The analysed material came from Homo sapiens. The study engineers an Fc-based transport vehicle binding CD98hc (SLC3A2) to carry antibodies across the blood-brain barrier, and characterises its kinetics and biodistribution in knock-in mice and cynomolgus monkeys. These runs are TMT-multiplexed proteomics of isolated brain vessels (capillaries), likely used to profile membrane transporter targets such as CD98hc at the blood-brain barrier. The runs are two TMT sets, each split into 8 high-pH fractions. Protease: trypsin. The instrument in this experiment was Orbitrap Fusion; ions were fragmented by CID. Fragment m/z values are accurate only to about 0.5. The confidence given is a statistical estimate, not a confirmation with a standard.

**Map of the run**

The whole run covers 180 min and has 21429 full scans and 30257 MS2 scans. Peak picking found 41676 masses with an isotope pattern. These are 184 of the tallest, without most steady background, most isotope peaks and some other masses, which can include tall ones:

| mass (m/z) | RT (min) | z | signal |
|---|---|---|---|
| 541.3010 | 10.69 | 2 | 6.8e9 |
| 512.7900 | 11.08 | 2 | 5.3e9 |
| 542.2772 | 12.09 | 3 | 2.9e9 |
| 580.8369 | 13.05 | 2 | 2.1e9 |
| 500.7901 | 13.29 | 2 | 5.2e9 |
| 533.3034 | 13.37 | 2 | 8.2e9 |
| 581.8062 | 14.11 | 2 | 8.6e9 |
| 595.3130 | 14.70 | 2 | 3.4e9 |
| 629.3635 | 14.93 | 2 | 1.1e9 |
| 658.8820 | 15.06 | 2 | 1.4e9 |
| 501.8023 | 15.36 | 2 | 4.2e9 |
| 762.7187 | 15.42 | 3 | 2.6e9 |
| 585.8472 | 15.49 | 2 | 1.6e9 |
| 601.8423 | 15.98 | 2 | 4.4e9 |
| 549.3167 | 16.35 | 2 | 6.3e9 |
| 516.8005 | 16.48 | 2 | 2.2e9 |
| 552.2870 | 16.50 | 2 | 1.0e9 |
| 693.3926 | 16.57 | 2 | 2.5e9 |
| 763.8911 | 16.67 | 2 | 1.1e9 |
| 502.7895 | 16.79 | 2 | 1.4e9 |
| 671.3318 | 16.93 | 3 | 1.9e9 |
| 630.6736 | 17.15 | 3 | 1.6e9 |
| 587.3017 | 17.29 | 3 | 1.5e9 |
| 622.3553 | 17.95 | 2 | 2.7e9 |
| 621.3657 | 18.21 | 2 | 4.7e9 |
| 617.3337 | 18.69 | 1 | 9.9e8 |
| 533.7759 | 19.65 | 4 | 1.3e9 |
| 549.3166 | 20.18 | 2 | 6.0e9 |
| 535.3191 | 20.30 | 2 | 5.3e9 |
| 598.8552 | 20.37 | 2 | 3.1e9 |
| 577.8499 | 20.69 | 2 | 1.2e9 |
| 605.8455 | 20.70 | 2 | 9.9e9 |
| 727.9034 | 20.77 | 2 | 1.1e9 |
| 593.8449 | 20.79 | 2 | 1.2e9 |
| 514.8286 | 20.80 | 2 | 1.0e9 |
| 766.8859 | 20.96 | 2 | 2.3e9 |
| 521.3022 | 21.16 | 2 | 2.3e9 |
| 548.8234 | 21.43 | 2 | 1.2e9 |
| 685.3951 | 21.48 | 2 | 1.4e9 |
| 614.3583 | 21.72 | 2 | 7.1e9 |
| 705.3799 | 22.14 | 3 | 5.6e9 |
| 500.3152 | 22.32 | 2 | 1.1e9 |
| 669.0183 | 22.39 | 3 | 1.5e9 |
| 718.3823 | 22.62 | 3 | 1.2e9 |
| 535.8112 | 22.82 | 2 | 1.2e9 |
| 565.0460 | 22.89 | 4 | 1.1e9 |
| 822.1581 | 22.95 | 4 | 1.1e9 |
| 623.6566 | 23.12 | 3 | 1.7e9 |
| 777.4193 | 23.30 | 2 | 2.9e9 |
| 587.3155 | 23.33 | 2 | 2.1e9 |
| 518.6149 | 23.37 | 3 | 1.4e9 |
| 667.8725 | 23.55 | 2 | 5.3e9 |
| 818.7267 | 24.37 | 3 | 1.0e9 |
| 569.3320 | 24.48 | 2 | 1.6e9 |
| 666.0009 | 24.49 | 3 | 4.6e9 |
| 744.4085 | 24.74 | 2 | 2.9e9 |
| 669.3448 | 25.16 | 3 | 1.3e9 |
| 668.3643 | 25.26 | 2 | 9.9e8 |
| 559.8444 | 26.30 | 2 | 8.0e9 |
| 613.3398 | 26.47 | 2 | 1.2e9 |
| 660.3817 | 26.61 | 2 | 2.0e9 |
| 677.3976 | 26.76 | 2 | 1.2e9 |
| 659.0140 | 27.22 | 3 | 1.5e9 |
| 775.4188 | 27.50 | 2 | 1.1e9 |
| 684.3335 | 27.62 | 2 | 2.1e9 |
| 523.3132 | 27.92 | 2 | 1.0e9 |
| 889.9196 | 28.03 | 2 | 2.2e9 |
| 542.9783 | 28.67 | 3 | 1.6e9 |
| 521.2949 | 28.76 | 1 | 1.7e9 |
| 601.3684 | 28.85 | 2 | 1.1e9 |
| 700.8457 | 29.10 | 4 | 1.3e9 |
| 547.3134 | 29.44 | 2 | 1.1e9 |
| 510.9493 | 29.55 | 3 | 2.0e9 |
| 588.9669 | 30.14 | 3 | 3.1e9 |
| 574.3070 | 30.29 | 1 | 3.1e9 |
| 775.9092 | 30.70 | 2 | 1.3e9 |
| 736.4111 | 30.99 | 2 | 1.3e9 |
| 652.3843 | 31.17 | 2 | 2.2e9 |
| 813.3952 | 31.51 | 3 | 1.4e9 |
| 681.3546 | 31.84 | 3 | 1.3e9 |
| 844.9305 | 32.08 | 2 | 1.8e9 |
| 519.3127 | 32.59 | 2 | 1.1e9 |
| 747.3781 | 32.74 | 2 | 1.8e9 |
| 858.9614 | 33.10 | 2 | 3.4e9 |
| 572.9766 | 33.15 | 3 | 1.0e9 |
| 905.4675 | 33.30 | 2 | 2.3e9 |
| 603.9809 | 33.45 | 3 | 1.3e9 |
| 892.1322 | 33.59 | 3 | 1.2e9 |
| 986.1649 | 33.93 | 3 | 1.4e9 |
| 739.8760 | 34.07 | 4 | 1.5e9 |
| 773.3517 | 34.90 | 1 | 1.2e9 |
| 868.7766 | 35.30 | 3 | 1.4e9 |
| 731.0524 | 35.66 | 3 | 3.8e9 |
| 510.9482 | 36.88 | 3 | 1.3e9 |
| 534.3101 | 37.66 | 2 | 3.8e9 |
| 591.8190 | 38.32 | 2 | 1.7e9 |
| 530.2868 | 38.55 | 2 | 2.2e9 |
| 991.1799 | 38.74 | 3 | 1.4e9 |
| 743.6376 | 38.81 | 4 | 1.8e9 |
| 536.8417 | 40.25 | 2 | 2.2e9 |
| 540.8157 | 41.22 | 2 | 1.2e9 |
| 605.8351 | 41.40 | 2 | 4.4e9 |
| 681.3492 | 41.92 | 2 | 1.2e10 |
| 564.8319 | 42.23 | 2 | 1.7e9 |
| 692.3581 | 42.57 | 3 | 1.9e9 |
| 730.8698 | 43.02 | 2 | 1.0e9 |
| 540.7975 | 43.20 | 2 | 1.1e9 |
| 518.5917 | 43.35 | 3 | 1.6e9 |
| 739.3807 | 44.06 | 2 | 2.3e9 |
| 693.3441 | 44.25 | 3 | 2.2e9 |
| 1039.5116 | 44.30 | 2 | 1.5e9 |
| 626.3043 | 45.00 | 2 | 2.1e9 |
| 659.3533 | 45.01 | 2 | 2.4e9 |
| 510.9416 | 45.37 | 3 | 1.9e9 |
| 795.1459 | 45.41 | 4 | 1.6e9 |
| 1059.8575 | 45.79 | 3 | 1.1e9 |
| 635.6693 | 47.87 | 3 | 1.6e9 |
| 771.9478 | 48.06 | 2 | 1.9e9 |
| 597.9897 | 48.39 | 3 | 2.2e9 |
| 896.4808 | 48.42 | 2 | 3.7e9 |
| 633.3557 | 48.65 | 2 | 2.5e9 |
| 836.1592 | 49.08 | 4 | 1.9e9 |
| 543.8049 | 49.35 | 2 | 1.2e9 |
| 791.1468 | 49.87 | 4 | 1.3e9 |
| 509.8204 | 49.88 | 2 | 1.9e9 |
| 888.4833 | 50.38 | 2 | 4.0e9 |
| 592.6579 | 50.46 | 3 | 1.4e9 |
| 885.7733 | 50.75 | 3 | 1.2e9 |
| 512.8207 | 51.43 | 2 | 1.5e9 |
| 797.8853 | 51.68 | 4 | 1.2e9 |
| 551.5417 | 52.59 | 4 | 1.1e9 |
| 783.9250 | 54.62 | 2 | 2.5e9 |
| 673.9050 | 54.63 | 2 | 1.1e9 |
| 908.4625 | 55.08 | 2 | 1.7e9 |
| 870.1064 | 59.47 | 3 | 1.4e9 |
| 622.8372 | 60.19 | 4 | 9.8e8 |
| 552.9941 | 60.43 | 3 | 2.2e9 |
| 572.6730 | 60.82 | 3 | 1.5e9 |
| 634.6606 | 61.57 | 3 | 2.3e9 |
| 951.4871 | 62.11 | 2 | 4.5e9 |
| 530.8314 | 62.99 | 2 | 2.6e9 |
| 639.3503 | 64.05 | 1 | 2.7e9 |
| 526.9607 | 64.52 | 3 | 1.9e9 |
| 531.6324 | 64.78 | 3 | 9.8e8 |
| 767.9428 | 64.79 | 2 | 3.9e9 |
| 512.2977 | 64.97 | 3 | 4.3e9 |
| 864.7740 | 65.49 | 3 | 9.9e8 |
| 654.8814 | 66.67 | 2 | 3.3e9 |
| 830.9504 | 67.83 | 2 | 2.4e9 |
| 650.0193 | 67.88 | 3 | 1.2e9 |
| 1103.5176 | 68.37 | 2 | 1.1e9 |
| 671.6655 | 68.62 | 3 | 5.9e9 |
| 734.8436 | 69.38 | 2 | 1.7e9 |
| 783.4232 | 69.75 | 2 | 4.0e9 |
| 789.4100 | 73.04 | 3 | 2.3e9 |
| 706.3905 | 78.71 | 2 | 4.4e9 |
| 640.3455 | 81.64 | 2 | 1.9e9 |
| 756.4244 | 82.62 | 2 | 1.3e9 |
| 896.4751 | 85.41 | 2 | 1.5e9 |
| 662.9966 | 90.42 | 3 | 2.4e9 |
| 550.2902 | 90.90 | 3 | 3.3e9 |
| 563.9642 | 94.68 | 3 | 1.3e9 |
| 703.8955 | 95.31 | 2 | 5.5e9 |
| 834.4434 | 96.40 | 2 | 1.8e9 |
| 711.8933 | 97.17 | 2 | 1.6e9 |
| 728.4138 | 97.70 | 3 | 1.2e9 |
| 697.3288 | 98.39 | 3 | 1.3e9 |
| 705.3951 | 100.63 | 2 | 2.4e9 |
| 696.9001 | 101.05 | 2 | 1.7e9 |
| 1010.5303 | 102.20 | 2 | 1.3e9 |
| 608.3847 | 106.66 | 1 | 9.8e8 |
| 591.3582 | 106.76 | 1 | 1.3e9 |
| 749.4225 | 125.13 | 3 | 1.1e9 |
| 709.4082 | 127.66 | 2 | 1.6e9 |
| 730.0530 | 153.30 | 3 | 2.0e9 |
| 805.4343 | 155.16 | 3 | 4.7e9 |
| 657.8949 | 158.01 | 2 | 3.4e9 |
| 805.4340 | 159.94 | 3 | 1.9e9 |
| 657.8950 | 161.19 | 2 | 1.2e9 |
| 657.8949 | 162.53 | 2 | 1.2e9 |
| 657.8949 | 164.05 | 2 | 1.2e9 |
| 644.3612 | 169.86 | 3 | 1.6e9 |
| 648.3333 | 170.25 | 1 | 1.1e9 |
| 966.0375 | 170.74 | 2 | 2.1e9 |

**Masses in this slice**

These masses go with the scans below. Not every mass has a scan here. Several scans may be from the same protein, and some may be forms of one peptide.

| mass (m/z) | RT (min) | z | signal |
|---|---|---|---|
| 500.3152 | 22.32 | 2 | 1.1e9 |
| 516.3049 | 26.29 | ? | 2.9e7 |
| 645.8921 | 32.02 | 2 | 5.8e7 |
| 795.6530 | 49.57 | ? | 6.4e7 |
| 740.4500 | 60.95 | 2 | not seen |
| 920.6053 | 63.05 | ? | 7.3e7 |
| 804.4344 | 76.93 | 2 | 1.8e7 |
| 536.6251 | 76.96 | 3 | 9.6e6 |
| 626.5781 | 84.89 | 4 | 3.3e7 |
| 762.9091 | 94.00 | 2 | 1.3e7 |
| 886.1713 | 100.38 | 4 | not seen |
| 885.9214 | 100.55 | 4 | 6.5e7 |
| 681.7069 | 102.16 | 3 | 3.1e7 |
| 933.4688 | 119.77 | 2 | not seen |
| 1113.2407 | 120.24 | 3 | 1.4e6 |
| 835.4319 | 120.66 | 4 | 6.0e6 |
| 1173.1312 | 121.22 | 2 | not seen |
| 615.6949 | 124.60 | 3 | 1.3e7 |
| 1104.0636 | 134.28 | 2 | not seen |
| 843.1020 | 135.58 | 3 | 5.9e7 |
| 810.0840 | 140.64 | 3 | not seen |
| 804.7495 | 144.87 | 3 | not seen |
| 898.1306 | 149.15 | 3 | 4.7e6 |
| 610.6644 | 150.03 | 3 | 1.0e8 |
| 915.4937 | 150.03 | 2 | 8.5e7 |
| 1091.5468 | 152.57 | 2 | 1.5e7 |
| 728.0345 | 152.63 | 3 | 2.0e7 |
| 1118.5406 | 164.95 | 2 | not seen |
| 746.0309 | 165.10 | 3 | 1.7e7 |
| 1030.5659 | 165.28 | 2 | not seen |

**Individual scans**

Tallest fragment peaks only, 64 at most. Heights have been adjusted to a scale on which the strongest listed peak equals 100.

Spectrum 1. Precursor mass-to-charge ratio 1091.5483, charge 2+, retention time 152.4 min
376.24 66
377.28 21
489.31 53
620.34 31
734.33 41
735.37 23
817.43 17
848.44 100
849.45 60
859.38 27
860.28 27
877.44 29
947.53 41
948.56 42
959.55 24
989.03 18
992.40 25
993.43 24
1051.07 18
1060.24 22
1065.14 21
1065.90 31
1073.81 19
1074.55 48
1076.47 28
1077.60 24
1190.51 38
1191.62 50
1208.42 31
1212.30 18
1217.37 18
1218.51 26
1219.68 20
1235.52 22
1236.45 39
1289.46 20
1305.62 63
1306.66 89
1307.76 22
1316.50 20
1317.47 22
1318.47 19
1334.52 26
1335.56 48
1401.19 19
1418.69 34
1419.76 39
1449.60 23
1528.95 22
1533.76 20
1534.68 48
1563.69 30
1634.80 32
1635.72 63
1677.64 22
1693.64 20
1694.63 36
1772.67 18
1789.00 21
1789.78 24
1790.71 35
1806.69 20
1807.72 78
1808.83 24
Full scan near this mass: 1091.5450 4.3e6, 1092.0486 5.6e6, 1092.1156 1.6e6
Marked peaks:
m/z 376.24: y_1
m/z 377.28: y_1 M+1
m/z 489.31: y_2
m/z 620.34: y_3
m/z 734.33: y_4
m/z 735.37: y_4 M+1
m/z 848.44: y_5
m/z 849.45: y_5 M+1
m/z 859.38: b_8-18
m/z 877.44: b_8
m/z 947.53: y_6
m/z 992.40: b_9
m/z 1076.47: y_7
m/z 1077.60: y_7 M+1
m/z 1190.51: y_8
m/z 1218.51: b_11-17
m/z 1219.68: b_11-17 M+1
m/z 1235.52: b_11
m/z 1305.62: y_9
m/z 1316.50: b_12-18
m/z 1317.47: b_12-17
m/z 1318.47: b_12-17 M+1
m/z 1334.52: b_12
m/z 1418.69: y_10
m/z 1533.76: y_11
m/z 1634.80: y_12
m/z 1693.64: b_15
m/z 1806.69: b_16
Ranked matches:
#1 TFAEVTDLDNEVNNMLK[TMT6plex] [99%]
From: Laminin subunit gamma-1 (LAMC1, P11047)

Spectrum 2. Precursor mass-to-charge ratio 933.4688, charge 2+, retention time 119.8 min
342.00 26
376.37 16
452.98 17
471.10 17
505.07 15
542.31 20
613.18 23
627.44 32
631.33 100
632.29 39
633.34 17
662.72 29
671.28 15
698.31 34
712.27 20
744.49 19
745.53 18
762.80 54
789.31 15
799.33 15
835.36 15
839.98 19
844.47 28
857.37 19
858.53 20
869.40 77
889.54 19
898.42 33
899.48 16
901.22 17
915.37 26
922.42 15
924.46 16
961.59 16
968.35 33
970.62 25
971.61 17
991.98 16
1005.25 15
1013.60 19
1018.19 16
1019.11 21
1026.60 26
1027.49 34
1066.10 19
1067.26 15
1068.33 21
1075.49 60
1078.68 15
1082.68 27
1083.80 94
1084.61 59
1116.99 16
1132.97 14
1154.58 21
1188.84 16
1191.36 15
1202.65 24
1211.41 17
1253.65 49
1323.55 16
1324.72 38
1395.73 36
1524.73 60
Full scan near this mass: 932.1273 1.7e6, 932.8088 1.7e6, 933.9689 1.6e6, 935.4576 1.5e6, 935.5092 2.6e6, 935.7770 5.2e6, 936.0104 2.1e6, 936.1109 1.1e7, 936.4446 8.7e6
Marked peaks:
m/z 342.00: y_2
m/z 471.10: y_3
m/z 613.18: y_5
m/z 671.28: b_4
m/z 712.27: y_6
m/z 799.33: b_5
m/z 898.42: b_6
m/z 899.48: b_6 M+1
m/z 924.46: p-18^2
m/z 968.35: y_8
m/z 1026.60: b_7
m/z 1154.58: b_8
m/z 1253.65: b_9
m/z 1323.55: y_11
m/z 1324.72: b_10
m/z 1395.73: b_11
m/z 1524.73: b_12
Ranked matches:
#1 [TMT6plex]-ELAQQVQQVAAEYC[Carbamidomethyl] [99%]
From: Probable ATP-dependent RNA helicase DDX5 (DDX5, P17844)

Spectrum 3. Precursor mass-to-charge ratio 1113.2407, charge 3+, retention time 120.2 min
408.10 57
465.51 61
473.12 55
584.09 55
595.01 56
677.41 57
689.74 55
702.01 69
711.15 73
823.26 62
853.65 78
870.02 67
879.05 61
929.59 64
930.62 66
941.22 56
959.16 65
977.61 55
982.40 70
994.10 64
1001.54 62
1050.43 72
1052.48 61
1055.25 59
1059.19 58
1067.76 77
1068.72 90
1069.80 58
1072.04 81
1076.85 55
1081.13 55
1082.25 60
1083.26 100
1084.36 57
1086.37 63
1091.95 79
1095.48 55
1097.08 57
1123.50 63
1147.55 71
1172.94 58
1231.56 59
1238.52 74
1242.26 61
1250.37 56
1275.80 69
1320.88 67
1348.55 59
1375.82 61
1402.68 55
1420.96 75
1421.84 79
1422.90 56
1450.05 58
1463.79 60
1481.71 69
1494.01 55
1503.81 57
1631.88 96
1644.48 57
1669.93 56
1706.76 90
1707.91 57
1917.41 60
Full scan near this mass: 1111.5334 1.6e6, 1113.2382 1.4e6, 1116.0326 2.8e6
Marked peaks:
m/z 677.41: y_4
m/z 929.59: b_12^2
m/z 930.62: b_4
m/z 959.16: y_15^2
m/z 994.10: b_13^2
m/z 1052.48: y_7
m/z 1123.50: y_8
m/z 1238.52: y_9
m/z 1320.88: b_7
m/z 1421.84: b_8
m/z 1422.90: b_8 M+1
m/z 1481.71: b_22^2
m/z 1631.88: b_10
m/z 1706.76: y_13
m/z 1707.91: y_13 M+1
Ranked matches:
#1 [TMT6plex]-K[TMT6plex]LDDYLNTPLPEEIDANTC[Carbamidomethyl]GEDK[TMT6plex] [99%]
From: Chloride intracellular channel protein 5 (CLIC5, Q9NZA1)

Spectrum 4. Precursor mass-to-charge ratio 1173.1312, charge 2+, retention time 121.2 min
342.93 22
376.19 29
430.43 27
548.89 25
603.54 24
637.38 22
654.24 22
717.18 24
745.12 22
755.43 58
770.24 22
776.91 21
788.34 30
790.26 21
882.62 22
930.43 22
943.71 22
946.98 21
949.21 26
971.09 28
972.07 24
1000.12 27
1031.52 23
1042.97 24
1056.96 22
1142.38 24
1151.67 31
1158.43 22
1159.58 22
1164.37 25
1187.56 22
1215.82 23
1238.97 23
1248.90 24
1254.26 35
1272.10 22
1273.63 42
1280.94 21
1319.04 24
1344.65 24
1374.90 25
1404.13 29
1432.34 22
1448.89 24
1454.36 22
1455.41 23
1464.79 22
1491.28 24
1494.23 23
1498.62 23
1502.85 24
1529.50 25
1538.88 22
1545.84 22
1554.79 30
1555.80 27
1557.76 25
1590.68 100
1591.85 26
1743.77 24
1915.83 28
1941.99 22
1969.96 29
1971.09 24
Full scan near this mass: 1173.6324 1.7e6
Marked peaks:
m/z 376.19: y_1
m/z 430.43: b_2
m/z 603.54: y_3
m/z 637.38: y_9^2
m/z 717.18: y_4
m/z 755.43: b_5
m/z 788.34: y_5
m/z 1031.52: y_7
m/z 1164.37: p-18^2
m/z 1273.63: y_9
m/z 1374.90: y_10
m/z 1557.76: b_12
m/z 1590.68: y_12
m/z 1591.85: y_12 M+1
m/z 1915.83: y_15
m/z 1969.96: b_16
m/z 1971.09: b_16 M+1
Ranked matches:
#1 [TMT6plex]-LSPLDSETLENEANNIK[TMT6plex] [99%]
From: Laminin subunit gamma-1 (LAMC1, P11047)

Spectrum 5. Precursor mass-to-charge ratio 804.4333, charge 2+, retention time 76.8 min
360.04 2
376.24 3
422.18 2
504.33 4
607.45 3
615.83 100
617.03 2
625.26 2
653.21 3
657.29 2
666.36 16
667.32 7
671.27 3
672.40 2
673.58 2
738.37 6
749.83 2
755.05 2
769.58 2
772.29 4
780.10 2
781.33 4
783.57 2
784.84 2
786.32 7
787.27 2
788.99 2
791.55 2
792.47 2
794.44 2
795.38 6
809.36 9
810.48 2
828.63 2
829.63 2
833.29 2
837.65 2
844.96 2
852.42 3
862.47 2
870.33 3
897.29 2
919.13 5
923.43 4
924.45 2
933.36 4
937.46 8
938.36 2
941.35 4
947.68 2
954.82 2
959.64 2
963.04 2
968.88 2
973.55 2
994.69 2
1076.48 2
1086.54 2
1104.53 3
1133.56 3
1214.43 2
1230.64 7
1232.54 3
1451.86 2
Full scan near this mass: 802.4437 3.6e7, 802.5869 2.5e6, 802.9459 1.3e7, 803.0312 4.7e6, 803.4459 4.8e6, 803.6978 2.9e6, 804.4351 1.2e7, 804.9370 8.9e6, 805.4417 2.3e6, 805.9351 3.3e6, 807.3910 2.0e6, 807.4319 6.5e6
Marked peaks:
m/z 376.24: y_1
m/z 504.33: y_2
m/z 615.83: y_9^2
m/z 653.21: b_6-18
m/z 657.29: y_10-18^2
m/z 666.36: y_10^2
m/z 667.32: y_3
m/z 671.27: b_6
m/z 672.40: b_6 M+1
m/z 738.37: y_4
m/z 781.33: b_7-18
m/z 795.38: p-18^2
m/z 809.36: y_5
m/z 810.48: y_5 M+1
m/z 852.42: b_8-18
m/z 870.33: b_8
m/z 923.43: b_9-18
m/z 937.46: y_6
m/z 938.36: y_6 M+1
m/z 941.35: b_9
m/z 1086.54: b_10-18
m/z 1104.53: b_10
m/z 1133.56: y_8
m/z 1230.64: y_9
m/z 1232.54: b_11
Ranked matches:
#1 EFTPPVQAAYQK[TMT6plex] [99%]
From: Hemoglobin subunit beta (HBB, P68871) (or a close relative)

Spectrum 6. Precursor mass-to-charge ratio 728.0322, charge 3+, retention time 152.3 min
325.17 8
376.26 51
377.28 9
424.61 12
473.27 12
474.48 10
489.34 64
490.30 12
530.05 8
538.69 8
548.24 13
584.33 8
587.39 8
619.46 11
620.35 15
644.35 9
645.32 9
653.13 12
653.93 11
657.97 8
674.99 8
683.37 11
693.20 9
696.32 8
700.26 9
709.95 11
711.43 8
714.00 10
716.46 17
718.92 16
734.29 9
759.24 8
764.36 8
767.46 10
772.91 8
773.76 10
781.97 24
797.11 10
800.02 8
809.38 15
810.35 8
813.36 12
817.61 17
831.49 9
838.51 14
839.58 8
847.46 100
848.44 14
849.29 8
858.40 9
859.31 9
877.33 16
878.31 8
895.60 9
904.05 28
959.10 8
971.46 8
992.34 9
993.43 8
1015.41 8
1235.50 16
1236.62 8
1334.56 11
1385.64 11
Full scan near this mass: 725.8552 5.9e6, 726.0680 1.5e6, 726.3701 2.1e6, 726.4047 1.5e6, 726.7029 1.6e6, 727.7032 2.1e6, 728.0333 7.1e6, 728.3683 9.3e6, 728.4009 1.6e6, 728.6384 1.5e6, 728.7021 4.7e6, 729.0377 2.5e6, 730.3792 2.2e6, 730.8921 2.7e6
The same neutral mass as scan 1, in a different charge state and at about the same time. Recurring here: that scan's b_9, b_11, b_12, y_1, y_2, y_3, y_4 and y_5.
Marked peaks:
m/z 376.26: y_1
m/z 377.28: y_1 M+1
m/z 489.34: y_2
m/z 490.30: y_2 M+1
m/z 538.69: y_7^2
m/z 548.24: b_5
m/z 620.35: y_3
m/z 709.95: y_10^2
m/z 734.29: y_4
m/z 764.36: b_7
m/z 767.46: y_11^2
m/z 772.91: b_14-18^2
m/z 781.97: b_14^2
m/z 838.51: b_15-18^2
m/z 847.46: b_15^2
m/z 848.44: y_5
m/z 849.29: y_5 M+1
m/z 877.33: b_8
m/z 878.31: b_8 M+1
m/z 904.05: b_16^2
m/z 992.34: b_9
m/z 1235.50: b_11
m/z 1236.62: b_11 M+1
m/z 1334.56: b_12
Ranked matches:
#1 TFAEVTDLDNEVNNMLK[TMT6plex] [99%]
From: Laminin subunit gamma-1 (LAMC1, P11047)

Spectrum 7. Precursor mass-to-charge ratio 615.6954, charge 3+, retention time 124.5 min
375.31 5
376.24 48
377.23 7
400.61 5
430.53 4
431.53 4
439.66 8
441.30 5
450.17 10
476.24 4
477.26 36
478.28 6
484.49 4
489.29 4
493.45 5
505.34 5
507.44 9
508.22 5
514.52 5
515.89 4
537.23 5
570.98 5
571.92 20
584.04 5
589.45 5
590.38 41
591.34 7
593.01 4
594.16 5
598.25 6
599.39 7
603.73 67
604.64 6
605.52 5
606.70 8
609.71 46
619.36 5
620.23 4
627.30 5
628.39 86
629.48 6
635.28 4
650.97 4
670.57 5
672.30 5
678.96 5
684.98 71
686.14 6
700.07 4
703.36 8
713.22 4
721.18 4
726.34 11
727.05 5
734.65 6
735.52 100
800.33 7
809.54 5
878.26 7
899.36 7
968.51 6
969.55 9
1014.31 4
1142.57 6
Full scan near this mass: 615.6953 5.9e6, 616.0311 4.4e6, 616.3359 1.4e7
Marked peaks:
m/z 376.24: y_1
m/z 377.23: y_1 M+1
m/z 450.17: b_6^2
m/z 477.26: y_2
m/z 478.28: y_2 M+1
m/z 507.44: b_7^2
m/z 571.92: b_8^2
m/z 590.38: y_3
m/z 591.34: y_3 M+1
m/z 609.71: p-18^3
m/z 628.39: b_9^2
m/z 672.30: b_4
m/z 684.98: b_10^2
m/z 703.36: y_4
m/z 726.34: b_11-18^2
m/z 735.52: b_11^2
m/z 800.33: b_5
m/z 899.36: b_6
m/z 1142.57: b_8
Ranked matches:
#1 [TMT6plex]-EAELQVDQILTK[TMT6plex] [99%]
From: Laminin subunit alpha-3 (LAMA3, Q16787)

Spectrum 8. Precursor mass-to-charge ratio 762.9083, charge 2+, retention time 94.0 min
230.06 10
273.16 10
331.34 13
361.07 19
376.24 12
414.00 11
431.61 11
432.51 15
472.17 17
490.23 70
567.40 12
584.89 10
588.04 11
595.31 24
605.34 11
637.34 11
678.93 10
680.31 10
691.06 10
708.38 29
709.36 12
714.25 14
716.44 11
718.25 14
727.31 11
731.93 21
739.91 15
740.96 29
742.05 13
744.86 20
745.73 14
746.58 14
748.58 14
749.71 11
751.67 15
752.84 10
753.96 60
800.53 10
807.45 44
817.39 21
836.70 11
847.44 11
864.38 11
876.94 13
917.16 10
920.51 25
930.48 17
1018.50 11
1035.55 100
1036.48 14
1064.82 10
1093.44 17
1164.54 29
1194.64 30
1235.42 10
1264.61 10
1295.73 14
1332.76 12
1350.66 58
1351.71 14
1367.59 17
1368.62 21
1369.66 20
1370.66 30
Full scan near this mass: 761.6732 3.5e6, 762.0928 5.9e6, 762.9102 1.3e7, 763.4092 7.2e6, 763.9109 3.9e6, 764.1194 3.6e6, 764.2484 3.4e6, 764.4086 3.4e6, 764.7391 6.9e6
Marked peaks:
m/z 361.07: y_3
m/z 472.17: y_4-18
m/z 490.23: y_4
m/z 595.31: b_3
m/z 605.34: y_5
m/z 680.31: a_4
m/z 708.38: b_4
m/z 709.36: b_4 M+1
m/z 718.25: y_6
m/z 753.96: p-18^2
m/z 807.45: b_5
m/z 817.39: y_7
m/z 920.51: b_6
m/z 930.48: y_8
m/z 1035.55: b_7
m/z 1036.48: b_7 M+1
m/z 1093.44: y_9
m/z 1164.54: b_8
m/z 1194.64: y_10
m/z 1350.66: b_10
m/z 1351.71: b_10 M+1
Ranked matches:
#1 [TMT6plex]-TTYLVLDEADR [99%]
From: Probable ATP-dependent RNA helicase DDX5 (DDX5, P17844)

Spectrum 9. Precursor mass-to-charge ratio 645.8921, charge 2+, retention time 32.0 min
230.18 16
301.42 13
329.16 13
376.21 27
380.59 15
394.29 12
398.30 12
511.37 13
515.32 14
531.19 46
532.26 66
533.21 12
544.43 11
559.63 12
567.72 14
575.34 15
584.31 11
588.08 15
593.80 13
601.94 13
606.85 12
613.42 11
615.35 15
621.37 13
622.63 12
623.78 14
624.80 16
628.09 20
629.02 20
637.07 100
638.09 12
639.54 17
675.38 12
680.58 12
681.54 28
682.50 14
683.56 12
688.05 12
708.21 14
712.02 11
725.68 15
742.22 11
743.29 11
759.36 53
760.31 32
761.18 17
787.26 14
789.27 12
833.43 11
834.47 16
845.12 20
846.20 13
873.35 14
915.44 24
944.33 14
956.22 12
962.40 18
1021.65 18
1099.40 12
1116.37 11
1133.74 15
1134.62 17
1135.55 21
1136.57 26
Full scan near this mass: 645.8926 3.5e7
Marked peaks:
m/z 329.16: b_1
m/z 376.21: y_1
m/z 531.19: b_3
m/z 532.26: y_2
m/z 533.21: y_2 M+1
m/z 637.07: p-18^2
m/z 759.36: b_5
m/z 915.44: b_6
m/z 962.40: y_6
Ranked matches:
#1 [TMT6plex]-VSDLDRK[TMT6plex] [85%]
#2 other [15%]
From: Laminin subunit gamma-1 (LAMC1, P11047)

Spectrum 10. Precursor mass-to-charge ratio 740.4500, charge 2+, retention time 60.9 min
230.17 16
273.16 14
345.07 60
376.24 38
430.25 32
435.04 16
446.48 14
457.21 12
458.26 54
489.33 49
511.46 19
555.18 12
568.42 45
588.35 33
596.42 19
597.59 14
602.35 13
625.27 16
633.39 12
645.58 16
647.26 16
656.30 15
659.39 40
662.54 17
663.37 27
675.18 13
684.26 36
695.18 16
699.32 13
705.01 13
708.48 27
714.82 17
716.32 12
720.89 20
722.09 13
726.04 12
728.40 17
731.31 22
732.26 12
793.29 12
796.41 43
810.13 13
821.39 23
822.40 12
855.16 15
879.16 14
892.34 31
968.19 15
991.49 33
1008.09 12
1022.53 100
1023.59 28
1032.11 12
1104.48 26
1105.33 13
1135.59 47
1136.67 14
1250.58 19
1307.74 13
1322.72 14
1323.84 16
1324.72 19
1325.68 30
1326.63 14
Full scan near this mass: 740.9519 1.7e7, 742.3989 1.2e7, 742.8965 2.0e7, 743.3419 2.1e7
Marked peaks:
m/z 345.07: b_1
m/z 376.24: y_1
m/z 430.25: a_2
m/z 458.26: b_2
m/z 489.33: y_2
m/z 555.18: b_3
m/z 568.42: y_8^2
m/z 588.35: y_3
m/z 656.30: a_4
m/z 659.39: y_4
m/z 684.26: b_4
m/z 731.31: p-18^2
m/z 796.41: y_5
m/z 821.39: b_5
m/z 822.40: b_5 M+1
m/z 892.34: b_6
m/z 991.49: b_7
m/z 1022.53: y_7
m/z 1023.59: y_7 M+1
m/z 1104.48: b_8
m/z 1105.33: b_8 M+1
m/z 1135.59: y_8
m/z 1136.67: y_8 M+1
Ranked matches:
#1 [TMT6plex]-DLPEHAVLK[TMT6plex] [99%]
From: Heterogeneous nuclear ribonucleoprotein U (HNRNPU, Q00839)

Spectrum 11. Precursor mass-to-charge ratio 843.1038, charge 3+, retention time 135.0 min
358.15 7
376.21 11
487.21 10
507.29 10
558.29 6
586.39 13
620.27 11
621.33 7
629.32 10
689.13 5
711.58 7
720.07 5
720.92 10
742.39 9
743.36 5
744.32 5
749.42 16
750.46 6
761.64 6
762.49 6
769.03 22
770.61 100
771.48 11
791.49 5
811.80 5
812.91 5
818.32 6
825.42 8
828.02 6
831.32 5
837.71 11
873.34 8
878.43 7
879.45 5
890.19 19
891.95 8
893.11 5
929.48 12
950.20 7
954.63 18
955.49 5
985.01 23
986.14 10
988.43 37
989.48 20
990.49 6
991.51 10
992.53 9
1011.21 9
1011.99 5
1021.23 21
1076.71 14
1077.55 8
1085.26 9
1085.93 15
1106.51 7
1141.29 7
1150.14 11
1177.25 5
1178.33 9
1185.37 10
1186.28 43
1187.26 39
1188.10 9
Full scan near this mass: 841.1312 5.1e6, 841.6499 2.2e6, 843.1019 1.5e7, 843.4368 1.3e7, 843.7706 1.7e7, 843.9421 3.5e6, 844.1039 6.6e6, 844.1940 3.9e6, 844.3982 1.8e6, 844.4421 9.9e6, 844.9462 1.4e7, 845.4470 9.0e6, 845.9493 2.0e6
Marked peaks:
m/z 358.15: b_1
m/z 376.21: y_1
m/z 487.21: b_2
m/z 507.29: y_2
m/z 558.29: b_3
m/z 620.27: y_3
m/z 629.32: b_4
m/z 742.39: b_5
m/z 743.36: b_5 M+1
m/z 749.42: y_4
m/z 750.46: y_4 M+1
m/z 769.03: b_11^2
m/z 770.61: y_10^2
m/z 825.42: b_12^2
m/z 828.02: y_11^2
m/z 873.34: b_6
m/z 878.43: y_5
m/z 890.19: b_13^2
m/z 954.63: b_14^2
m/z 988.43: b_7
m/z 989.48: b_7 M+1
m/z 991.51: y_6
m/z 1011.21: b_15^2
m/z 1021.23: y_15^2
m/z 1076.71: b_16^2 or y_16-18^2
m/z 1085.93: y_16^2
m/z 1106.51: y_7
Ranked matches:
#1 [TMT6plex]-QEAAIMDYNRDIEEIMK[TMT6plex] [99%]
From: Laminin subunit gamma-1 (LAMC1, P11047)

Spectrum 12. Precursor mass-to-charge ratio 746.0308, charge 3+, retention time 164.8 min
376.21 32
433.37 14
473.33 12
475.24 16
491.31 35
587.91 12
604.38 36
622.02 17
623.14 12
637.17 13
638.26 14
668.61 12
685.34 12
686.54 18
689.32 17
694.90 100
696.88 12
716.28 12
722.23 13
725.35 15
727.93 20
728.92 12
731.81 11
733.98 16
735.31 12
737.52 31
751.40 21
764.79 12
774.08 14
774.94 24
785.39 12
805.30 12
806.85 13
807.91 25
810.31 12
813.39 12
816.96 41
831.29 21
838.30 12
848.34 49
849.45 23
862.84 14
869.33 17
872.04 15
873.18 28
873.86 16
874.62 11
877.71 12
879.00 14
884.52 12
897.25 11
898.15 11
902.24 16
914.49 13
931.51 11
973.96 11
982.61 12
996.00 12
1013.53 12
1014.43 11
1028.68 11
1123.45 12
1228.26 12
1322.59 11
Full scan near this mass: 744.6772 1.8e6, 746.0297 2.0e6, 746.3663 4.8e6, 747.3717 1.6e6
Marked peaks:
m/z 376.21: y_1
m/z 473.33: b_8-18^2 or y_2-18
m/z 491.31: y_2
m/z 604.38: y_3
m/z 694.90: y_9^2
m/z 735.31: b_6
m/z 751.40: y_4
m/z 807.91: y_11^2 or b_13-18^2
m/z 816.96: b_13^2
m/z 831.29: b_7-17
m/z 848.34: b_7
m/z 849.45: b_7 M+1
m/z 872.04: y_12^2
m/z 873.86: b_14^2
m/z 914.49: y_5
m/z 1123.45: b_9
m/z 1322.59: b_11
Ranked matches:
#1 SNEYQLIDC[Carbamidomethyl]AQYFLDK[TMT6plex] [99%]
From: Guanine nucleotide-binding protein G(s) subunit alpha isoforms short (GNAS, P63092)

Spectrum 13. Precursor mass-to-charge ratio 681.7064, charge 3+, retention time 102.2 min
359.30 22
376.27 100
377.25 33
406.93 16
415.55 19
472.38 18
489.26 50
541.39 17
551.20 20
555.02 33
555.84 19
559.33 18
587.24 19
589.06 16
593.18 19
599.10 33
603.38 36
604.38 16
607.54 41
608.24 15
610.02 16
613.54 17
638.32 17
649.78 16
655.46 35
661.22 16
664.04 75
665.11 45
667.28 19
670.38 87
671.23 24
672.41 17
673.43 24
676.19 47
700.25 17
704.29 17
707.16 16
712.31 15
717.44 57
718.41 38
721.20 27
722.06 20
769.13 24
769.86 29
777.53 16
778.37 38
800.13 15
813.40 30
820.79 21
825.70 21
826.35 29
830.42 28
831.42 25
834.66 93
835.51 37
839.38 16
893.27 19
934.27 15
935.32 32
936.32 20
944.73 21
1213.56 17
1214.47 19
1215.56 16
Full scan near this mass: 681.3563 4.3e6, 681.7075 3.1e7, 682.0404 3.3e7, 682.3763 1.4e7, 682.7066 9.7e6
Marked peaks:
m/z 359.30: y_4^2 or y_1-17
m/z 376.27: y_1
m/z 377.25: y_1 M+1
m/z 472.38: y_6^2 or y_2-17
m/z 489.26: y_2
m/z 551.20: b_10^2
m/z 603.38: y_3
m/z 604.38: y_3 M+1
m/z 607.54: b_11^2
m/z 664.04: b_12^2
m/z 717.44: y_4
m/z 778.37: b_14^2
m/z 830.42: y_5
m/z 834.66: b_15^2
m/z 1213.56: b_11
Ranked matches:
#1 GRDTLQEANDILNNLK[TMT6plex] [99%]
From: Laminin subunit gamma-1 (LAMC1, P11047)

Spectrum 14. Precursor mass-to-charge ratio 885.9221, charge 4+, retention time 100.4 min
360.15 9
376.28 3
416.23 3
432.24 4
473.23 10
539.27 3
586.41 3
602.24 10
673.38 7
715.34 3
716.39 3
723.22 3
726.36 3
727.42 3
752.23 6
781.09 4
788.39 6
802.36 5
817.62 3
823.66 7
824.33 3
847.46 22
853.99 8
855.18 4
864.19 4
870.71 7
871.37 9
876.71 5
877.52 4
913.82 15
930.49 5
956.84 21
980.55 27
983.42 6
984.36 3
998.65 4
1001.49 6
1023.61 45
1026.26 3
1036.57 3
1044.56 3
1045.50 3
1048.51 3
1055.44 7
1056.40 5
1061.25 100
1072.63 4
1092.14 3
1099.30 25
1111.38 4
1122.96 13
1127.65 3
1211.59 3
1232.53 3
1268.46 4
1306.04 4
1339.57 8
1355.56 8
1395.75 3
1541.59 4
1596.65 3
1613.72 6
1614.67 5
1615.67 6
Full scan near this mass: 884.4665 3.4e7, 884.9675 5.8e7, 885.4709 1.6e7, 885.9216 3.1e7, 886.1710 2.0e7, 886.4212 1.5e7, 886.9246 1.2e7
Marked peaks:
m/z 360.15: y_3
m/z 473.23: y_4
m/z 602.24: y_5
m/z 673.38: y_6
m/z 802.36: y_7
m/z 847.46: b_19^3
m/z 871.37: b_20^3 or b_3
m/z 913.82: b_21^3
m/z 930.49: y_8
m/z 956.84: b_22^3
m/z 980.55: b_23^3
m/z 983.42: y_9-18
m/z 984.36: y_9-18 M+1
m/z 1001.49: y_9
m/z 1023.61: b_24^3
m/z 1061.25: b_25^3
m/z 1072.63: y_10
m/z 1092.14: b_15^2
m/z 1099.30: b_26^3
m/z 1122.96: b_27^3
m/z 1306.04: b_20^2
Ranked matches:
#1 [TMT6plex]-RK[TMT6plex]QDDADQDMMMAGMASQAAQEAEINAR [99%]
From: Laminin subunit gamma-1 (LAMC1, P11047)

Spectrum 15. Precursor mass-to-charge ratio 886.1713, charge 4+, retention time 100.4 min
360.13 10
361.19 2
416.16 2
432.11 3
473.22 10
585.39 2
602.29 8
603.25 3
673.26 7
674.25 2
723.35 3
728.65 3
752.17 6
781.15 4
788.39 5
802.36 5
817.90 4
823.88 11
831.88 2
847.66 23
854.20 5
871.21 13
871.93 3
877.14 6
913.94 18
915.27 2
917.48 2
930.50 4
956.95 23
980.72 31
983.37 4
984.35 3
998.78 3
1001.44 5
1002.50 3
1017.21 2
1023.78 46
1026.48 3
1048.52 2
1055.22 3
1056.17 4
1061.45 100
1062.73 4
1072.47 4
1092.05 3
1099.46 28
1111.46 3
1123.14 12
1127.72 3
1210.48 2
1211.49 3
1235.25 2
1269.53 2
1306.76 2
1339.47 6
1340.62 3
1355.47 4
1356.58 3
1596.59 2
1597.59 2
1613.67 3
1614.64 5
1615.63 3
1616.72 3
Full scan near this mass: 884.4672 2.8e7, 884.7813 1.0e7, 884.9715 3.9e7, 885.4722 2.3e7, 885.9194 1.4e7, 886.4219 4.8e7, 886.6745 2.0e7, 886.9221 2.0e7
Marked peaks:
m/z 360.13: y_3
m/z 361.19: y_3 M+1
m/z 473.22: y_4
m/z 602.29: y_5
m/z 603.25: y_5 M+1
m/z 673.26: y_6
m/z 674.25: y_6 M+1
m/z 802.36: y_7
m/z 823.88: b_18^3
m/z 847.66: b_19^3
m/z 871.21: b_20^3
m/z 913.94: b_21^3
m/z 930.50: y_8
m/z 956.95: b_22^3
m/z 980.72: b_23^3
m/z 983.37: y_9-18
m/z 1001.44: y_9
m/z 1002.50: y_9 M+1
m/z 1023.78: b_24^3
m/z 1026.48: b_14^2
m/z 1061.45: b_25^3
m/z 1072.47: y_10
m/z 1092.05: b_15^2
m/z 1099.46: b_26^3
m/z 1123.14: b_27^3
m/z 1211.49: y_23-18^2
m/z 1235.25: b_18^2
Ranked matches:
#1 [TMT6plex]-RK[TMT6plex]QDDADQDMMMAGMASQAAQEAEINAR as its M+1 isotope [80%]
#2 other [20%]
From: Laminin subunit gamma-1 (LAMC1, P11047), if the peptide is right

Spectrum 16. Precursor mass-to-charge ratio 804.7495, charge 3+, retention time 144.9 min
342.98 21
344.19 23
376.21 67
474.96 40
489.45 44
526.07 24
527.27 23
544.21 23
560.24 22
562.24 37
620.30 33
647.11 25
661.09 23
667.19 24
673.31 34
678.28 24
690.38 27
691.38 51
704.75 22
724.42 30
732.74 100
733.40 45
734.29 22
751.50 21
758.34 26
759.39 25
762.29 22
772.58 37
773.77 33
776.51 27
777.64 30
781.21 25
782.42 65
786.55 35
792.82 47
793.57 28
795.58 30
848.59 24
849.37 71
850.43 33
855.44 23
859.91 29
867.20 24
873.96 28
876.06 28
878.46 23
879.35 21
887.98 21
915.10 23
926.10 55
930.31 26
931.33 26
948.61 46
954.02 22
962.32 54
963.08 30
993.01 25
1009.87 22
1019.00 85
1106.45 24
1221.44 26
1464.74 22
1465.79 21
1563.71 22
Relative to scan 1, the neutral mass is about 230.14 Da heavier. The peaks in common include that scan's y_1, y_2 and y_3.
Marked peaks:
m/z 376.21: y_1
m/z 474.96: y_6^2
m/z 489.45: y_2
m/z 620.30: y_3
m/z 678.28: b_4
m/z 732.74: b_11^2
m/z 782.42: b_12^2
m/z 849.37: y_5
m/z 850.43: y_5 M+1
m/z 878.46: b_6
m/z 887.98: b_14-18^2
m/z 948.61: y_6
m/z 962.32: b_15^2
m/z 1019.00: b_16^2
m/z 1106.45: b_8
m/z 1221.44: b_9
m/z 1464.74: b_11
m/z 1465.79: b_11 M+1
m/z 1563.71: b_12
Ranked matches:
#1 [TMT6plex]-TFAEVTDLDNEVN[Deamidated]NMLK[TMT6plex] [85%]
#2 [TMT6plex]-TFAEVTDLDNEVNN[Deamidated]MLK[TMT6plex] [15%]
Too few site-determining ions to place the modification firmly.
From: Laminin subunit gamma-1 (LAMC1, P11047)

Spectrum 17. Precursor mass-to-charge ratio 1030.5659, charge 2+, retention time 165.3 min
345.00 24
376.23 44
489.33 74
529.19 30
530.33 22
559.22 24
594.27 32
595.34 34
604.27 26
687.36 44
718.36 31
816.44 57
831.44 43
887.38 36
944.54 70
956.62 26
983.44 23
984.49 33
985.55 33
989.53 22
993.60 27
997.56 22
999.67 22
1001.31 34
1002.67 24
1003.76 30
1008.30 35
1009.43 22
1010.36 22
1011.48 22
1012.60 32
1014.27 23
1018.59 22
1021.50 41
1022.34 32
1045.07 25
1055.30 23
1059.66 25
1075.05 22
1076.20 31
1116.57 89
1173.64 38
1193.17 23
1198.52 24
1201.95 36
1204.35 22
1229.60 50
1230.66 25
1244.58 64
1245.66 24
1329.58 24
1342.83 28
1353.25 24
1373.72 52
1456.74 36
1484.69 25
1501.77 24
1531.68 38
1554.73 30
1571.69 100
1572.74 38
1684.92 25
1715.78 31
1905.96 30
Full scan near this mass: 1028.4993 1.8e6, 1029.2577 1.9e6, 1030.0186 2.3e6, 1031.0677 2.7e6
Marked peaks:
m/z 376.23: y_1
m/z 489.33: y_2
m/z 559.22: b_3
m/z 604.27: y_3
m/z 687.36: b_4
m/z 718.36: y_4
m/z 816.44: b_5
m/z 831.44: y_5
m/z 887.38: b_6
m/z 944.54: y_6
m/z 983.44: b_7-18
m/z 984.49: b_7-17
m/z 1021.50: p-18^2
m/z 1059.66: y_7
m/z 1116.57: b_8
m/z 1173.64: y_8
m/z 1229.60: b_9
m/z 1230.66: b_9 M+1
m/z 1244.58: y_9
m/z 1245.66: y_9 M+1
m/z 1373.72: y_10
m/z 1456.74: b_11
m/z 1484.69: y_11-17
m/z 1501.77: y_11
m/z 1554.73: b_12-17
m/z 1571.69: b_12
m/z 1572.74: b_12 M+1
m/z 1684.92: b_13
m/z 1715.78: y_13
Ranked matches:
#1 [TMT6plex]-DTLQEANDILNN[Deamidated]LK[TMT6plex] [99%]
From: Laminin subunit gamma-1 (LAMC1, P11047)

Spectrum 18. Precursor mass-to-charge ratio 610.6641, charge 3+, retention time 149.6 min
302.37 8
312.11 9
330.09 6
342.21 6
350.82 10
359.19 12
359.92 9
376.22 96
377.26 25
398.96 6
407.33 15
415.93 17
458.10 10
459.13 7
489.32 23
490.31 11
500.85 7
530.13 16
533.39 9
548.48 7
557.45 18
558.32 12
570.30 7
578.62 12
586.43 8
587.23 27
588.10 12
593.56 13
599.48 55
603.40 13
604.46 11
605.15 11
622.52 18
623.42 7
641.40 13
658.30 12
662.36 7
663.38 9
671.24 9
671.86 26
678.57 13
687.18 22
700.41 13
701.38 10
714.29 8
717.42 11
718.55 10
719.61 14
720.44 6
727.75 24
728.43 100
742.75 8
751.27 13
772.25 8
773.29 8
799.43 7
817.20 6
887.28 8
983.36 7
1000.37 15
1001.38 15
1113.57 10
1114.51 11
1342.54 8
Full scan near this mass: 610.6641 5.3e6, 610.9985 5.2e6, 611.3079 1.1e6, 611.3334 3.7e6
Against scan 13, this peptide measures about 213.13 Da lighter. Shared peaks include scan 13's y_1, y_2, y_3 and y_4. Moved by the same mass, divided by the ion's charge: scan 13's b_11 to 1000.37 (b_9 here), b_11^2 to 500.85 (b_9^2 here), b_12^2 to 557.45 (b_10^2 here), b_15^2 to 727.75 (b_13^2 here).
Marked peaks:
m/z 302.37: y_3^2
m/z 312.11: b_3-18
m/z 330.09: b_3
m/z 359.19: y_1-17 or y_4^2
m/z 376.22: y_1
m/z 377.26: y_1 M+1
m/z 415.93: y_5^2
m/z 458.10: b_4
m/z 489.32: y_2
m/z 500.85: b_9^2
m/z 530.13: y_7^2
m/z 548.48: b_10-18^2
m/z 557.45: b_10^2
m/z 570.30: b_5-17
m/z 586.43: y_3-17
m/z 587.23: b_5
m/z 588.10: b_5 M+1
m/z 603.40: y_3
m/z 622.52: y_9^2
m/z 658.30: b_6
m/z 662.36: b_12-18^2
m/z 671.24: b_12^2
m/z 687.18: y_10^2
m/z 700.41: y_4-17
m/z 717.42: y_4
m/z 727.75: b_13^2
m/z 772.25: b_7
m/z 887.28: b_8
m/z 983.36: b_9-17
m/z 1000.37: b_9
m/z 1113.57: b_10
Ranked matches:
#1 DTLQEANDILNNLK[TMT6plex] [99%]
From: Laminin subunit gamma-1 (LAMC1, P11047)

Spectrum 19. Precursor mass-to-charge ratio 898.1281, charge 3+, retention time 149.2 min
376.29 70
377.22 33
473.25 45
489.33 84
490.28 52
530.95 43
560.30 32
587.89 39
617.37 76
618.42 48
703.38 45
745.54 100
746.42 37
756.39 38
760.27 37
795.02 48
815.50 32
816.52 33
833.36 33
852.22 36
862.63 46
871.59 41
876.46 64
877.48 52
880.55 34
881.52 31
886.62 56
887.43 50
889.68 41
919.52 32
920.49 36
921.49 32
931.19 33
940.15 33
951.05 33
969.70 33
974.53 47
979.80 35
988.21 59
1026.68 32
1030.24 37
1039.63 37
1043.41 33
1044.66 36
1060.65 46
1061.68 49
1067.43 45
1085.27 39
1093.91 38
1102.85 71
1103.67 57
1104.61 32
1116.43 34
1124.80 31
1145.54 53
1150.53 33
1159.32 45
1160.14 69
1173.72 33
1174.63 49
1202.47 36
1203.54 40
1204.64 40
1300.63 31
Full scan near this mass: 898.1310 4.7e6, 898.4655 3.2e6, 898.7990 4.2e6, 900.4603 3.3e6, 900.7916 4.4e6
Marked peaks:
m/z 376.29: y_1
m/z 489.33: y_2
m/z 560.30: y_3
m/z 617.37: y_4
m/z 745.54: y_5 or y_12^2
m/z 795.02: y_13^2
m/z 816.52: y_6
m/z 974.53: b_20^2
m/z 988.21: y_17^2
m/z 1060.65: y_8
m/z 1102.85: b_23^2
m/z 1174.63: y_9
m/z 1203.54: b_13
Ranked matches:
#1 VSNGAGTMSVSLVADENPFAQGALK[TMT6plex] [99%]
From: Gelsolin (GSN, P06396)

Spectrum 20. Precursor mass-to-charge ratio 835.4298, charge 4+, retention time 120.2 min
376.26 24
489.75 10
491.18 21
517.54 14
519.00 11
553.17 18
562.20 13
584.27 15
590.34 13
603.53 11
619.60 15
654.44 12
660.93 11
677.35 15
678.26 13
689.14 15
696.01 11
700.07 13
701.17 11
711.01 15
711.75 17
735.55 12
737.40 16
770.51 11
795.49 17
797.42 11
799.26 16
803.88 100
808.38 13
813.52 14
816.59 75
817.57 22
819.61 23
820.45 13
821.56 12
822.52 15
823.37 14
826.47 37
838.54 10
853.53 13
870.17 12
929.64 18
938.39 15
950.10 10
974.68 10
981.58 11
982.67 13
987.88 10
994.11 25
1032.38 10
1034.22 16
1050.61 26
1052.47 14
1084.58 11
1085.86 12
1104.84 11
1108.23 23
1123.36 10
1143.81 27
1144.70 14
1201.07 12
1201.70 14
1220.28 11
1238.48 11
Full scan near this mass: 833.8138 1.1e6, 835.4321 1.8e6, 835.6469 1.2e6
Marked peaks:
m/z 376.26: y_1
m/z 491.18: y_2
m/z 660.93: b_7^2
m/z 677.35: y_4
m/z 816.59: b_10^2
m/z 929.64: b_12^2
m/z 938.39: y_6
m/z 994.11: b_13^2
m/z 1050.61: b_14^2
m/z 1052.47: y_7
m/z 1108.23: b_15^2
m/z 1123.36: y_8 or y_18^2
m/z 1143.81: b_16^2
m/z 1238.48: y_9
Ranked matches:
#1 [TMT6plex]-K[TMT6plex]LDDYLNTPLPEEIDANTC[Carbamidomethyl]GEDK[TMT6plex] as its M+1 isotope [85%]
#2 other [15%]
From: Chloride intracellular channel protein 5 (CLIC5, Q9NZA1)

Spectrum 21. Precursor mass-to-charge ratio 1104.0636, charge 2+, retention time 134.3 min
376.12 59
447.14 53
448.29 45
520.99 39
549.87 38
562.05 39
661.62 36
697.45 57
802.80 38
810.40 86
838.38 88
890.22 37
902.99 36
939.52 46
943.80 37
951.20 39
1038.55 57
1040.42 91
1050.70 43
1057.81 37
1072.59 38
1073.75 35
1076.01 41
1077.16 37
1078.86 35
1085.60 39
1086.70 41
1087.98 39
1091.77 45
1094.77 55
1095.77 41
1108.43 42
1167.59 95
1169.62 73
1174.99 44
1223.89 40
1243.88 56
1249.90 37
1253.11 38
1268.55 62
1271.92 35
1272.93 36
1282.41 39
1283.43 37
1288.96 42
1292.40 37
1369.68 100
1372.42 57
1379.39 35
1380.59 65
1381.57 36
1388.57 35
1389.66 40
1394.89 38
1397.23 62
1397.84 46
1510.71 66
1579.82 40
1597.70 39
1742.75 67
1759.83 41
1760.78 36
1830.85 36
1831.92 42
Marked peaks:
m/z 376.12: y_1
m/z 447.14: y_2
m/z 697.45: y_4
m/z 810.40: y_5
m/z 838.38: b_5
m/z 939.52: y_6
m/z 1038.55: y_7
m/z 1040.42: b_7
m/z 1094.77: p-18^2
m/z 1167.59: y_8
m/z 1169.62: b_8
m/z 1268.55: b_9
m/z 1369.68: y_10
m/z 1510.71: b_11
m/z 1597.70: b_12
m/z 1742.75: b_13-18 or y_13-17
m/z 1759.83: y_13
m/z 1830.85: y_14
m/z 1831.92: y_14 M+1
Ranked matches:
#1 [TMT6plex]-FANFESDEVELSYAK[TMT6plex] [99%]
From: Heterogeneous nuclear ribonucleoprotein U (HNRNPU, Q00839)

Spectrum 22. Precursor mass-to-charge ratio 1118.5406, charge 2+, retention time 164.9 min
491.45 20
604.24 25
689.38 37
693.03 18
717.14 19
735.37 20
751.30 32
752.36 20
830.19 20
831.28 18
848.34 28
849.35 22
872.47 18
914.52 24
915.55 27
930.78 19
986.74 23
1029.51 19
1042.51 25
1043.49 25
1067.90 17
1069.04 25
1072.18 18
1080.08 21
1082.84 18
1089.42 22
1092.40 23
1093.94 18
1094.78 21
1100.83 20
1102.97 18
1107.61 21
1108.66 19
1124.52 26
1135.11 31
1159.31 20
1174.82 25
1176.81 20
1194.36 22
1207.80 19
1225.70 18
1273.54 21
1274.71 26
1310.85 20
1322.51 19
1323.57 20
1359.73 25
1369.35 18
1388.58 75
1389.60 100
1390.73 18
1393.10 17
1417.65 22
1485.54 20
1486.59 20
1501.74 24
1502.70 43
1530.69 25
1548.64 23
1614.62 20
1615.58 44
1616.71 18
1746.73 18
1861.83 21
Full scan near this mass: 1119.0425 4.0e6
Same neutral mass as scan 12, in a different charge state and at about the same time. Shared peaks include scan 12's b_6, b_7, b_11, y_2, y_4 and y_5.
Marked peaks:
m/z 491.45: y_2
m/z 604.24: y_3 or b_5-18
m/z 717.14: b_6-18
m/z 735.37: b_6
m/z 751.30: y_4
m/z 752.36: y_4 M+1
m/z 830.19: b_7-18
m/z 848.34: b_7
m/z 914.52: y_5
m/z 1042.51: y_6
m/z 1194.36: b_10
m/z 1273.54: y_8
m/z 1322.51: b_11
m/z 1388.58: y_9
m/z 1485.54: b_12
m/z 1486.59: b_12 M+1
m/z 1501.74: y_10
m/z 1614.62: b_13-18 or y_11
m/z 1615.58: b_13-17
m/z 1616.71: b_13-17 M+1
Ranked matches:
#1 SNEYQLIDC[Carbamidomethyl]AQYFLDK[TMT6plex] [99%]
From: Guanine nucleotide-binding protein G(s) subunit alpha isoforms short (GNAS, P63092)

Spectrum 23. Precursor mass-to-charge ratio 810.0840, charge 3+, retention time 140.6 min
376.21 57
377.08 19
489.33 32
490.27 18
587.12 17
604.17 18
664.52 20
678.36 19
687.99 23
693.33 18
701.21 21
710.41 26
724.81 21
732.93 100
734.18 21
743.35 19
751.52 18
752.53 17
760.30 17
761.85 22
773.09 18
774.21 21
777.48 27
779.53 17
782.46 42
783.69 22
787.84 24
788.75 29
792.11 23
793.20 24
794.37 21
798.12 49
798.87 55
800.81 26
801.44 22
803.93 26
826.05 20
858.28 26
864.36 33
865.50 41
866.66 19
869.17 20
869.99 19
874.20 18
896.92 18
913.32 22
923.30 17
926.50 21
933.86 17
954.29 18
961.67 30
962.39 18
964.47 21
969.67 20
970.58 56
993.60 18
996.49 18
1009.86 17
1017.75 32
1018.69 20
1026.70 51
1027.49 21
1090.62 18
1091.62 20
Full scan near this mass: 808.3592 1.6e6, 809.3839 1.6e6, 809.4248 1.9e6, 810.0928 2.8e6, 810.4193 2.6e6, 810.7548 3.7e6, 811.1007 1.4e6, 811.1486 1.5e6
Relative to scan 16, the neutral mass is about 16.00 Da heavier. Recurring here: scan 16's b_4, b_11^2, b_12^2, y_1 and y_2. Shifted by that mass, divided by the ion's charge: that scan's b_15^2 to 970.58, b_16^2 to 1026.70, y_5 to 865.50, y_6 to 964.47.
Marked peaks:
m/z 376.21: y_1
m/z 377.08: y_1 M+1
m/z 489.33: y_2
m/z 678.36: b_4
m/z 732.93: b_11^2
m/z 751.52: y_4
m/z 777.48: b_5
m/z 782.46: b_12^2
m/z 865.50: y_5
m/z 866.66: y_5 M+1
m/z 896.92: b_14^2
m/z 964.47: y_6
m/z 970.58: b_15^2
m/z 993.60: b_7
m/z 1026.70: b_16^2
Ranked matches:
#1 [TMT6plex]-TFAEVTDLDNEVNN[Deamidated]M[Oxidation]LK[TMT6plex] [80%]
#2 [TMT6plex]-TFAEVTDLDNEVN[Deamidated]NM[Oxidation]LK[TMT6plex] [15%]
Too few site-determining ions to place the modification firmly.
From: Laminin subunit gamma-1 (LAMC1, P11047)

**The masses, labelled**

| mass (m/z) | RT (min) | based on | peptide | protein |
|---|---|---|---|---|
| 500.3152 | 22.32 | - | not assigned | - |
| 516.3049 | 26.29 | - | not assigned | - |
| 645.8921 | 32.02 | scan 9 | [TMT6plex]-VSDLDRK[TMT6plex] | LAMC1 |
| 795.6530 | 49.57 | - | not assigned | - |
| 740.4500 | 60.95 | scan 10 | [TMT6plex]-DLPEHAVLK[TMT6plex] | HNRNPU |
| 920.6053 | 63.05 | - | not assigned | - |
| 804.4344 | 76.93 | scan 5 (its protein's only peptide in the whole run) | EFTPPVQAAYQK[TMT6plex] | HBB (or a close relative) (rests on one peptide) |
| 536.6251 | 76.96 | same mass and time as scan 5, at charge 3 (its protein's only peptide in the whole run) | EFTPPVQAAYQK[TMT6plex] | HBB (or a close relative) (rests on one peptide) |
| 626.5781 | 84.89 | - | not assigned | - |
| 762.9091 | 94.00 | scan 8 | [TMT6plex]-TTYLVLDEADR | DDX5 |
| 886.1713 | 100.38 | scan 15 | [TMT6plex]-RK[TMT6plex]QDDADQDMMMAGMASQAAQEAEINAR as its M+1 isotope (uncertain) | LAMC1, if the peptide is right |
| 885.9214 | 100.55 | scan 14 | [TMT6plex]-RK[TMT6plex]QDDADQDMMMAGMASQAAQEAEINAR | LAMC1 |
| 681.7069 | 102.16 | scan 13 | GRDTLQEANDILNNLK[TMT6plex] | LAMC1 |
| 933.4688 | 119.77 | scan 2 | [TMT6plex]-ELAQQVQQVAAEYC[Carbamidomethyl] | DDX5 |
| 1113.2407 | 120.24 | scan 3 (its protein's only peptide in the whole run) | [TMT6plex]-K[TMT6plex]LDDYLNTPLPEEIDANTC[Carbamidomethyl]GEDK[TMT6plex] | CLIC5 (rests on one peptide) |
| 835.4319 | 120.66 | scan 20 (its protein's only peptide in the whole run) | [TMT6plex]-K[TMT6plex]LDDYLNTPLPEEIDANTC[Carbamidomethyl]GEDK[TMT6plex] as its M+1 isotope | CLIC5 (rests on one peptide) |
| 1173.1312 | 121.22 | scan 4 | [TMT6plex]-LSPLDSETLENEANNIK[TMT6plex] | LAMC1 |
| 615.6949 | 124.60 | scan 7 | [TMT6plex]-EAELQVDQILTK[TMT6plex] | LAMA3 |
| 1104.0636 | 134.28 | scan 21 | [TMT6plex]-FANFESDEVELSYAK[TMT6plex] | HNRNPU |
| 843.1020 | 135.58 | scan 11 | [TMT6plex]-QEAAIMDYNRDIEEIMK[TMT6plex] | LAMC1 |
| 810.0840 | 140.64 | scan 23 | [TMT6plex]-TFAEVTDLDNEVNN[Deamidated]M[Oxidation]LK[TMT6plex] (site uncertain) | LAMC1 |
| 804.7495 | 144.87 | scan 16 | [TMT6plex]-TFAEVTDLDNEVN[Deamidated]NMLK[TMT6plex] (site uncertain) | LAMC1 |
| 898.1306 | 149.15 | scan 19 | VSNGAGTMSVSLVADENPFAQGALK[TMT6plex] | GSN |
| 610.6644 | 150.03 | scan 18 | DTLQEANDILNNLK[TMT6plex] | LAMC1 |
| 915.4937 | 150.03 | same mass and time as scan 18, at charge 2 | DTLQEANDILNNLK[TMT6plex] | LAMC1 |
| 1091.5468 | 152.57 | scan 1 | TFAEVTDLDNEVNNMLK[TMT6plex] | LAMC1 |
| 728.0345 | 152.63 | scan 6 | TFAEVTDLDNEVNNMLK[TMT6plex] | LAMC1 |
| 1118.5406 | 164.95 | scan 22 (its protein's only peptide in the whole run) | SNEYQLIDC[Carbamidomethyl]AQYFLDK[TMT6plex] | GNAS (rests on one peptide) |
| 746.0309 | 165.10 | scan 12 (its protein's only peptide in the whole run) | SNEYQLIDC[Carbamidomethyl]AQYFLDK[TMT6plex] | GNAS (rests on one peptide) |
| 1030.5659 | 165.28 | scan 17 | [TMT6plex]-DTLQEANDILNN[Deamidated]LK[TMT6plex] | LAMC1 |

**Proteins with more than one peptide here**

- Scans 1, 4, 6, 9, 11, 13, 14, 16, 17, 18 and 23: 7 peptides of Laminin subunit gamma-1 (LAMC1, P11047). These scans cover residues 1274-1290, 1356-1371, 1450-1466, 1477-1504, 1551-1557 and 1568-1584 of its 1609 residues. Scan 15 may belong here too.
- Scans 2 and 8: 2 peptides of Probable ATP-dependent RNA helicase DDX5 (DDX5, P17844). These scans cover residues 178-191 and 242-252 of its 614 residues.
- Scans 10 and 21: 2 peptides of Heterogeneous nuclear ribonucleoprotein U (HNRNPU, Q00839). These scans cover residues 409-423 and 627-635 of its 825 residues.